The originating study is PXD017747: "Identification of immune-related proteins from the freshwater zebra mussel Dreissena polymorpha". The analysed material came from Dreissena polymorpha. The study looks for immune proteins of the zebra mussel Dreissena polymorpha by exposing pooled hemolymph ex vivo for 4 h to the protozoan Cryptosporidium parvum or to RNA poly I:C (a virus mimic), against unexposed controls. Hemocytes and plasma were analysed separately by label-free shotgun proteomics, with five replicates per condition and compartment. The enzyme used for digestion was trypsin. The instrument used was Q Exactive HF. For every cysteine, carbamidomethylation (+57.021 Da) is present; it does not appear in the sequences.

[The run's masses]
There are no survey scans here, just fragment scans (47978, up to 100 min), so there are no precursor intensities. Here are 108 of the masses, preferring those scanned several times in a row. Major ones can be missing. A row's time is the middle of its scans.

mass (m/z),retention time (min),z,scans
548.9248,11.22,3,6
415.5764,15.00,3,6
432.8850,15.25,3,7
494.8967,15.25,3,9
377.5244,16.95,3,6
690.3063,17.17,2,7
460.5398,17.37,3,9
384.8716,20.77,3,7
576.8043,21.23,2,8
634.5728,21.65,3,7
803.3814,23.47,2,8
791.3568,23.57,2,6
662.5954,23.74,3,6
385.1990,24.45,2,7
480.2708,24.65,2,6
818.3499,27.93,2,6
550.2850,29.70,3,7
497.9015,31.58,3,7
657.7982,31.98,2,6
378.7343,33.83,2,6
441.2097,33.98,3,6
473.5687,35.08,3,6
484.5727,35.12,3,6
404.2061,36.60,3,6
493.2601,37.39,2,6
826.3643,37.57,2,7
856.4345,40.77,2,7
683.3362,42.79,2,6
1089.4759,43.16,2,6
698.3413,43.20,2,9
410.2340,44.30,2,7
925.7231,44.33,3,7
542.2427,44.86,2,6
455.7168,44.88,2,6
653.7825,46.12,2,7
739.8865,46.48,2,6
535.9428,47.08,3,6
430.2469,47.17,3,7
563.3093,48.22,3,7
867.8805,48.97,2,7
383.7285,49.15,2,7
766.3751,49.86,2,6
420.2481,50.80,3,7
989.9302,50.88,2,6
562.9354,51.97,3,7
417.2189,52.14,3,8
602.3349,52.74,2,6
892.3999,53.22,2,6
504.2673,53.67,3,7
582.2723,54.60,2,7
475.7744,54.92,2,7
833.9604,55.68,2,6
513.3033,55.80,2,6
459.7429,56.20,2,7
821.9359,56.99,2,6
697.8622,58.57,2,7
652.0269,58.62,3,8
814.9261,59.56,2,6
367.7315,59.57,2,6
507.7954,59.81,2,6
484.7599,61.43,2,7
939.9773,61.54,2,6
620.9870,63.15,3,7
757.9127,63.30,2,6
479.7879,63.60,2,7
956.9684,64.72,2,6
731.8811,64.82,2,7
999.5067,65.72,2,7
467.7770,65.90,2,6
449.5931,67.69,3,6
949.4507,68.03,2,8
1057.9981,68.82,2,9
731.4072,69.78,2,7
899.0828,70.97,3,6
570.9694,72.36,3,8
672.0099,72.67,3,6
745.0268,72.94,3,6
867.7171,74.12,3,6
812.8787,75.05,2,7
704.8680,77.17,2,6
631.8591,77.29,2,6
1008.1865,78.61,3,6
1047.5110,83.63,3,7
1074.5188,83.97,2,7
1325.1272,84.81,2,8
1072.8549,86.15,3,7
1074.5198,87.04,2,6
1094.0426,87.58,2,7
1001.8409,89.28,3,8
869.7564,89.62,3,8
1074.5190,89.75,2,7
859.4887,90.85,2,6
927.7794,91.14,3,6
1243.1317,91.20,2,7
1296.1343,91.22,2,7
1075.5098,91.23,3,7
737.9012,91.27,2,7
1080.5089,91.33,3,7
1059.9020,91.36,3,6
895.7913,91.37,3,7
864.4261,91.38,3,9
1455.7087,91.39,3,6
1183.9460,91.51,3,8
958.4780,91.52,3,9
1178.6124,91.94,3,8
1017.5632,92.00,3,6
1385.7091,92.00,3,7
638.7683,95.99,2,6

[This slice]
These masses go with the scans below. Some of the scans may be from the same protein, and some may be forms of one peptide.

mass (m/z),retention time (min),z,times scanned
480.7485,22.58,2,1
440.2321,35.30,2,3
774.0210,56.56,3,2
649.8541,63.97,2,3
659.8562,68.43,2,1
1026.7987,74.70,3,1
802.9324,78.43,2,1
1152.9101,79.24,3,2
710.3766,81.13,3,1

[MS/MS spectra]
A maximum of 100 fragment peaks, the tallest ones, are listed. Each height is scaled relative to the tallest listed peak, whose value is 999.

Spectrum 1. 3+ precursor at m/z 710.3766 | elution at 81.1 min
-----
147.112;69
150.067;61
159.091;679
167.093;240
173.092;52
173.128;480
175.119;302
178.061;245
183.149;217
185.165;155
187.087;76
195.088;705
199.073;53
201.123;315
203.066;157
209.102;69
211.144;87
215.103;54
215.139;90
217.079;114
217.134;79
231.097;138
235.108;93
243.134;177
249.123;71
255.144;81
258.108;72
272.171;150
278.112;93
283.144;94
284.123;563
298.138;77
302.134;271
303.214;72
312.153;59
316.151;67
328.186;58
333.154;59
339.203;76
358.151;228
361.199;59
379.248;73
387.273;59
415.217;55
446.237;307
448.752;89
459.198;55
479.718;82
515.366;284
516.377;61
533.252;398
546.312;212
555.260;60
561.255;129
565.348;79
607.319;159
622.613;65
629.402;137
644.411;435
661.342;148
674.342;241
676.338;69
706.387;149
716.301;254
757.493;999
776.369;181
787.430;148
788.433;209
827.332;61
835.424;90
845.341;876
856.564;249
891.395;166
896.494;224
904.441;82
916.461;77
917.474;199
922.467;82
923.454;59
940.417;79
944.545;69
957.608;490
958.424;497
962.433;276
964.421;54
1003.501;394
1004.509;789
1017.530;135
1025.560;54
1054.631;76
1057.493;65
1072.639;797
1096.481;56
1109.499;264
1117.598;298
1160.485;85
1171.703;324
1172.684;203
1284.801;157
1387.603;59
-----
Fragment matches: 147.112 y1, 303.214 y2, 515.366 y4, 644.411 y5, 757.493 y6, 379.248 y6(2+), 856.564 y7, 957.608 y8, 1072.639 y9, 1171.703 y10, 1284.801 y11, 195.088 b2, 358.151 b3, 459.198 b4, 716.301 b7, 845.341 b8, 958.424 b9, 479.718 b9(2+), 1057.493 b10, 1054.631 y9-H2O, 827.332 b8-H2O, 940.417 b9-H2O, 167.093 a2, 258.108 int(EGA), 298.138 int(VDT-H2O), 316.151 int(VDT), 328.186 int(LVD), 415.217 int(VDTV)
Match: GHYTEGAELVDTVLEVIRK
Estimated probability: 99%
Protein: a variant or close relative of Tubulin beta chain (DPMN_108111, A0A9D4K8G6)

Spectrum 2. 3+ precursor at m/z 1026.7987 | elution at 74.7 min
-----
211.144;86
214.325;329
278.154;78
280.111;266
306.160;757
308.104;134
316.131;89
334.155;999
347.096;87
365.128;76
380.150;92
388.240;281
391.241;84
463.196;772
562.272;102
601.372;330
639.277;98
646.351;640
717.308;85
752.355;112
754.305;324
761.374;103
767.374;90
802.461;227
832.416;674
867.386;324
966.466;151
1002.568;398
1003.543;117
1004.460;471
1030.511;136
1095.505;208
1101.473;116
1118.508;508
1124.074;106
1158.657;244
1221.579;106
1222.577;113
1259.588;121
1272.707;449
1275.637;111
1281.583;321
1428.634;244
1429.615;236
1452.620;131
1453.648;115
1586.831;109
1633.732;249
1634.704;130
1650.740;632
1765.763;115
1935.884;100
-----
Fragment matches: 646.351 y5, 761.374 y6, 832.416 y7, 1004.460 y9, 1118.508 y10, 1281.583 y11, 1452.620 y13, 1650.740 y15, 1765.763 y16, 1935.884 y18, 1101.473 y20(2+), 334.155 b2, 463.196 b3, 562.272 b4, 1428.634 b12, 1633.732 y15-NH3, 306.160 a2, 316.131 int(WE)
Match: FWEVISDEHGIDPTGNYNGDADTQLER
Estimated probability: 99%
Protein: a variant or close relative of Tubulin beta chain (DPMN_108111, A0A9D4K8G6)

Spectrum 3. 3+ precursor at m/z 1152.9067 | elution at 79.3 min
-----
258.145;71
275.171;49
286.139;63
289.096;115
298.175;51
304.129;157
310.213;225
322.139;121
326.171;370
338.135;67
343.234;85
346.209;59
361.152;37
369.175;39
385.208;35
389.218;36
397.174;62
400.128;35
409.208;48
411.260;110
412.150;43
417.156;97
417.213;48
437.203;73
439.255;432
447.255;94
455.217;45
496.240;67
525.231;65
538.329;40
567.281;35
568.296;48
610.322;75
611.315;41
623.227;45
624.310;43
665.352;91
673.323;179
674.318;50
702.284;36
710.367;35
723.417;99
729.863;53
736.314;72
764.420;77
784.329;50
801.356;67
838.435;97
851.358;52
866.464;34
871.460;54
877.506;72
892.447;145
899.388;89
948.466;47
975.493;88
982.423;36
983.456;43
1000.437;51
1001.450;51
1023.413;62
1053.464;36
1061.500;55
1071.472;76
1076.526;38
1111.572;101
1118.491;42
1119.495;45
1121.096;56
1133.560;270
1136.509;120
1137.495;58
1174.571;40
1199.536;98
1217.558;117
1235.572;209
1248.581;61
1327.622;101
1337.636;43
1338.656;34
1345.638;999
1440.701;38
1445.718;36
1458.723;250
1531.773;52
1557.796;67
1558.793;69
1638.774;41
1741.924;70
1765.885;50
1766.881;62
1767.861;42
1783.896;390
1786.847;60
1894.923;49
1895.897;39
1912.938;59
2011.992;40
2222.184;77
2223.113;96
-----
Fragment matches: 275.171 y2, 346.209 y3, 447.255 y4, 610.322 y5, 723.417 y6, 838.435 y7, 975.493 y8, 1076.526 y9, 1133.560 y10, 567.281 y10(2+), 1248.581 y11, 1345.638 y12, 673.323 y12(2+), 1458.723 y13, 729.863 y13(2+), 1557.796 y14, 1783.896 y16, 892.447 y16(2+), 1912.938 y17, 2011.992 y18, 1111.572 y20(2+), 322.139 b3, 851.358 b7, 1023.413 b9, 1136.509 b10, 1235.572 b11, 1445.718 b13, 258.145 y2-NH3, 1327.622 y12-H2O, 1440.701 y13-H2O, 1765.885 y16-H2O, 1766.881 y16-NH3, 1894.923 y17-H2O, 1895.897 y17-NH3, 948.466 y17-NH3(2+), 304.129 b3-H2O, 417.213 b4-H2O, 1118.491 b10-H2O, 1119.495 b10-NH3, 1217.558 b11-H2O, 286.139 int(N(+0.98)GL), 289.096 int(CQ), 310.213 int(LVP), 326.171 int(VEP), 361.152 int(SIC), 385.208 int(N(+0.98)GLV), 417.156 int(CQQ), 439.255 int(PIVE), 455.217 int(VEPE), 665.352 int(PIVEPE), 1558.793 y14 isotope
Match: YASICQQN(+0.98)GLVPIVEPEVLPDGTHDLYTAQK
Estimated probability: 90%
Protein: Fructose-bisphosphate aldolase (DPMN_014978, A0A9D4NAD7)

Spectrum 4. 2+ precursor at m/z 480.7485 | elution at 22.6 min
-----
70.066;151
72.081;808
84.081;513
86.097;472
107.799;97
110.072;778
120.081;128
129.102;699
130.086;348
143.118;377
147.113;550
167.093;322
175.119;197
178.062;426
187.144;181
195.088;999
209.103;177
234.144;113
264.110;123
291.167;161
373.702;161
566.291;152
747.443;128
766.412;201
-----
Fragment matches: 147.113 y1, 234.144 y2, 291.167 y3, 566.291 y6, 766.412 y8, 195.088 b2, 129.102 y1-H2O, 130.086 y1-NH3, 264.110 b3-H2O, 167.093 a2, 84.081 immonium K-NH3, 86.097 immonium L/I, 110.072 immonium H, 120.081 immonium F
Match: GHSLGFAGSK
Estimated probability: 99%
Protein: Uncharacterized protein (DPMN_010547, A0A9D4N1Q0)

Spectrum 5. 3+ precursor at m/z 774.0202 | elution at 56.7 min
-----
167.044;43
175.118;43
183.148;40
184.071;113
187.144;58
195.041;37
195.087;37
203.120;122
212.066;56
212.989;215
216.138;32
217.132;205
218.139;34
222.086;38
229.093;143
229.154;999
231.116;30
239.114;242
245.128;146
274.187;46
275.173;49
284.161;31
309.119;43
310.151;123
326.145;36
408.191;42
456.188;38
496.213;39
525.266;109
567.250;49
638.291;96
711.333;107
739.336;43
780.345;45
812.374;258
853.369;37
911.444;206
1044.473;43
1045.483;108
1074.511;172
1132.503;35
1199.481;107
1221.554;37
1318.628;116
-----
Fragment matches: 229.154 y2, 911.444 y8, 239.114 b2, 310.151 b3, 496.213 b5, 567.250 b6, 638.291 b7, 739.336 b8, 853.369 b9, 1199.481 b12
Match: THAGEAATNACDPLSHQGCIPL
Estimated probability: 90%
Protein: Beta-lactamase-related domain-containing protein (DPMN_117232, A0A9D4QUP4)
Another precursor seems to contribute: NNPFYVTGESYAGK, 2+, precursor 773.86. Ions: 229.093 b2, 275.173 y3, 326.145 b3, 525.266 y5, 711.333 y7, 812.374 y8, 1074.511 y10, 1318.628 y12

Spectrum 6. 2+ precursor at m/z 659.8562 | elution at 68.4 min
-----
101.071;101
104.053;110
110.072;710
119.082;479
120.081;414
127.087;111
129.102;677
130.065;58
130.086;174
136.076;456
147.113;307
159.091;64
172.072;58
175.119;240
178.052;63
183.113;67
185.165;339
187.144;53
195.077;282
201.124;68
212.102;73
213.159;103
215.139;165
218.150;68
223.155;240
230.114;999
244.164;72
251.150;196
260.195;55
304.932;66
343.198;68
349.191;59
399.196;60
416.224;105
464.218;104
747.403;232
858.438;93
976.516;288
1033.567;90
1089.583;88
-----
Fragment matches: 147.113 y1, 218.150 y2, 349.191 y3, 464.218 y4, 747.403 y7, 976.516 y9, 230.114 b2, 343.198 b3, 129.102 y1-H2O, 130.086 y1-NH3, 201.124 y2-NH3, 858.438 y8-NH3, 212.102 b2-H2O, 101.071 immonium Q, 104.053 immonium M
Match: TQITQGLLDMAK
Estimated probability: 99%
Protein: Uncharacterized protein (DPMN_010547, A0A9D4N1Q0)

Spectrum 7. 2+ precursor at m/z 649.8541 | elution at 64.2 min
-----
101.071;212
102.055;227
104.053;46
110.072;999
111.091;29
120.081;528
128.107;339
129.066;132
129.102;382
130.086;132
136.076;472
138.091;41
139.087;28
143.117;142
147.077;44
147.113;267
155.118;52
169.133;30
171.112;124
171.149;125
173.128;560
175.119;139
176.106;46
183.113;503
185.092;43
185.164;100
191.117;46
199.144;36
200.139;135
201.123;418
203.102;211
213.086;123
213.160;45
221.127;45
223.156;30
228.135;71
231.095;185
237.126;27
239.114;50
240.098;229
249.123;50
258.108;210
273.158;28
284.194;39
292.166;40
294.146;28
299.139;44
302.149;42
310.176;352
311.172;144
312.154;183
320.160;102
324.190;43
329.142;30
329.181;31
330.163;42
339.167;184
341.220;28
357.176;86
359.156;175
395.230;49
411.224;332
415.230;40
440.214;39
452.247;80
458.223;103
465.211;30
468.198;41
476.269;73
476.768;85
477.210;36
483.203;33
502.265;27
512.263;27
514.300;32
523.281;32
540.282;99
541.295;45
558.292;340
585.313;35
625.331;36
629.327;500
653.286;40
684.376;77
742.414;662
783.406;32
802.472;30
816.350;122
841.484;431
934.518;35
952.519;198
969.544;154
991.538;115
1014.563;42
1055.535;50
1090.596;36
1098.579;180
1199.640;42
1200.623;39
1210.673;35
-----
Fragment matches: 147.113 y1, 310.176 y2, 411.224 y3, 558.292 y4, 629.327 y5, 742.414 y6, 841.484 y7, 969.544 y8, 1098.579 y9, 1199.640 y10, 201.123 b2, 330.163 b3, 458.223 b4, 129.102 y1-H2O, 130.086 y1-NH3, 292.166 y2-H2O, 540.282 y4-H2O, 952.519 y8-NH3, 476.269 y8-H2O(2+), 476.768 y8-NH3(2+), 183.113 b2-H2O, 312.154 b3-H2O, 440.214 b4-H2O, 173.128 a2, 185.164 int(VL-CO), 200.139 int(QV-CO), 213.160 int(VL), 221.127 int(FT-CO), 228.135 int(QV), 240.098 int(EQ-H2O), 249.123 int(FT), 258.108 int(EQ), 284.194 int(VLA), 302.149 int(AFT-H2O), 320.160 int(AFT), 339.167 int(EQV-H2O), 341.220 int(QVL), 357.176 int(EQV), 359.156 int(TEQ), 101.071 immonium Q, 102.055 immonium E, 120.081 immonium F, 136.076 immonium Y
Match: VTEQVLAFTYK
Estimated probability: 99%
Protein: Fructose-bisphosphate aldolase (DPMN_014978, A0A9D4NAD7)

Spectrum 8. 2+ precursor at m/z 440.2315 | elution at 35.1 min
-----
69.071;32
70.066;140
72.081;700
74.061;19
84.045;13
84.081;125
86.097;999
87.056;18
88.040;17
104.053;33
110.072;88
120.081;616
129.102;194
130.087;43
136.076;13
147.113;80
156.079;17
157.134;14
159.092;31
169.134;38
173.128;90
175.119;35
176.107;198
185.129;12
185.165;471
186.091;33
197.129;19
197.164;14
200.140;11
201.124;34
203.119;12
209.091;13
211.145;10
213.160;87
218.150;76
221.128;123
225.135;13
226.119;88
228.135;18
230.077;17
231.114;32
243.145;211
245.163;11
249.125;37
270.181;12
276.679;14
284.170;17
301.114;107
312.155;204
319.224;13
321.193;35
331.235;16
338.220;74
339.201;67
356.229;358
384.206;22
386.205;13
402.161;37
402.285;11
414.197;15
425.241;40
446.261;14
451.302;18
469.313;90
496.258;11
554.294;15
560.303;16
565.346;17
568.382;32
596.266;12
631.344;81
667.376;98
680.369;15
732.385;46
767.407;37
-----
Fragment matches: 147.113 y1, 218.150 y2, 331.235 y3, 446.261 y4, 560.303 y5, 631.344 y6, 732.385 y7, 249.125 b2, 129.102 y1-H2O, 130.087 y1-NH3, 200.140 y2-H2O, 201.124 y2-NH3, 231.114 b2-H2O, 221.128 a2, 301.114 int(AND), 402.161 int(TAND), 414.197 int(ANDI), 74.061 immonium T, 84.081 immonium K-NH3, 86.097 immonium L/I, 87.056 immonium N, 88.040 immonium D, 120.081 immonium F
Match: FTANDIAK
Estimated probability: 98%
Protein: Fructose-bisphosphate aldolase (DPMN_014978, A0A9D4NAD7)

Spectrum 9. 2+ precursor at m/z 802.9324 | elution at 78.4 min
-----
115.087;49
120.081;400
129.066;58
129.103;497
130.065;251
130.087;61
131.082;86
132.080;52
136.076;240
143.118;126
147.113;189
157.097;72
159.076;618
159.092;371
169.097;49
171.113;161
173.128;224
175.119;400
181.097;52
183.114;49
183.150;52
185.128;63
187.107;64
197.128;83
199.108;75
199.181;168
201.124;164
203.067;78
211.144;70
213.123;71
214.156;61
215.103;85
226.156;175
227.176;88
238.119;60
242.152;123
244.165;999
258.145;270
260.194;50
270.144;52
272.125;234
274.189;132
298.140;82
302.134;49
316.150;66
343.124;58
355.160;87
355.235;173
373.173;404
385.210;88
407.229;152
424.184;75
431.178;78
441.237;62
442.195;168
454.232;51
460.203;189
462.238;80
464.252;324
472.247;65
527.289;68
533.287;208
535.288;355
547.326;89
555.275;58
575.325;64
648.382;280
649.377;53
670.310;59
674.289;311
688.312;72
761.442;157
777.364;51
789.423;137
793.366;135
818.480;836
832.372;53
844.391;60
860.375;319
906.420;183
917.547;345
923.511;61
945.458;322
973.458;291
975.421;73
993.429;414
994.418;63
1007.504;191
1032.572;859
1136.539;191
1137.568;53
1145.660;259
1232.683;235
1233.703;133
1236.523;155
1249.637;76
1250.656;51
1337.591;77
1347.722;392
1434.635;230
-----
Fragment matches: 147.113 y1, 244.165 y2, 407.229 y3, 464.252 y4, 535.288 y5, 648.382 y6, 761.442 y7, 818.480 y8, 917.547 y9, 1032.572 y10, 1145.660 y11, 1232.683 y12, 1347.722 y13, 159.076 b2, 258.145 b3, 373.173 b4, 460.203 b5, 688.312 b7, 844.391 b9, 129.103 y1-H2O, 130.087 y1-NH3, 226.156 y2-H2O, 355.160 b4-H2O, 442.195 b5-H2O, 555.275 b6-H2O, 670.310 b7-H2O, 131.082 a2, 129.066 int(AG), 143.118 int(GI-CO), 157.097 int(GV), 171.113 int(GI), 173.128 int(SI-CO), 183.114 int(SI-H2O), 185.128 int(LA), 187.107 int(VD-CO), 199.181 int(IL-CO), 201.124 int(SI), 203.067 int(DS), 215.103 int(VD), 227.176 int(IL), 242.152 int(LAG), 272.125 int(GVD), 298.140 int(DSI-H2O), 302.134 int(VDS), 316.150 int(DSI), 355.235 int(GILA), 385.210 int(IDVG), 431.178 int(DSID), 136.076 immonium Y
Match: TGVDSIDVGILAGYPK
Estimated probability: 99%
Protein: Beta-lactamase-related domain-containing protein (DPMN_117232, A0A9D4QUP4)
Another precursor seems to contribute: DRCLEWLPTGWSEEDCVVR, 3+, precursor 803.03. Ions: 175.119 y1, 274.189 y2, 533.287 y4, 674.289 b5, 860.375 b6, 973.458 b7, 993.429 y8, 1434.635 y12

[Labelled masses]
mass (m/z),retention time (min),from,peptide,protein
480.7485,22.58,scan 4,GHSLGFAGSK,Uncharacterized protein (A0A9D4N1Q0)
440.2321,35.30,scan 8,FTANDIAK,Fructose-bisphosphate aldolase (A0A9D4NAD7)
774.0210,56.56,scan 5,THAGEAATNACDPLSHQGCIPL,Beta-lactamase-related domain-containing protein (A0A9D4QUP4)
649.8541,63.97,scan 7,VTEQVLAFTYK,Fructose-bisphosphate aldolase (A0A9D4NAD7)
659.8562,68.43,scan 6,TQITQGLLDMAK,Uncharacterized protein (A0A9D4N1Q0)
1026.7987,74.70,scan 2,FWEVISDEHGIDPTGNYNGDADTQLER,a variant or close relative of Tubulin beta chain (A0A9D4K8G6)
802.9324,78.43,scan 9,TGVDSIDVGILAGYPK,Beta-lactamase-related domain-containing protein (A0A9D4QUP4)
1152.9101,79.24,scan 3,YASICQQN(+0.98)GLVPIVEPEVLPDGTHDLYTAQK,Fructose-bisphosphate aldolase (A0A9D4NAD7)
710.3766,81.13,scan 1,GHYTEGAELVDTVLEVIRK,a variant or close relative of Tubulin beta chain (A0A9D4K8G6)

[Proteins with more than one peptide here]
- Scans 1 and 2: 2 peptides of Tubulin beta chain (DPMN_108111, A0A9D4K8G6) or of its close relatives.
- Scans 3, 7 and 8: 3 peptides of Fructose-bisphosphate aldolase (DPMN_014978, A0A9D4NAD7). These scans cover residues 47-88 and 107-114 of its 202 residues.
- Scans 4 and 6: 2 peptides of Uncharacterized protein (DPMN_010547, A0A9D4N1Q0). These scans cover residues 149-158 and 251-262 of its 306 residues.
- Scans 5 and 9: 2 peptides of Beta-lactamase-related domain-containing protein (DPMN_117232, A0A9D4QUP4). These scans cover residues 138-153 and 530-551 of its 551 residues.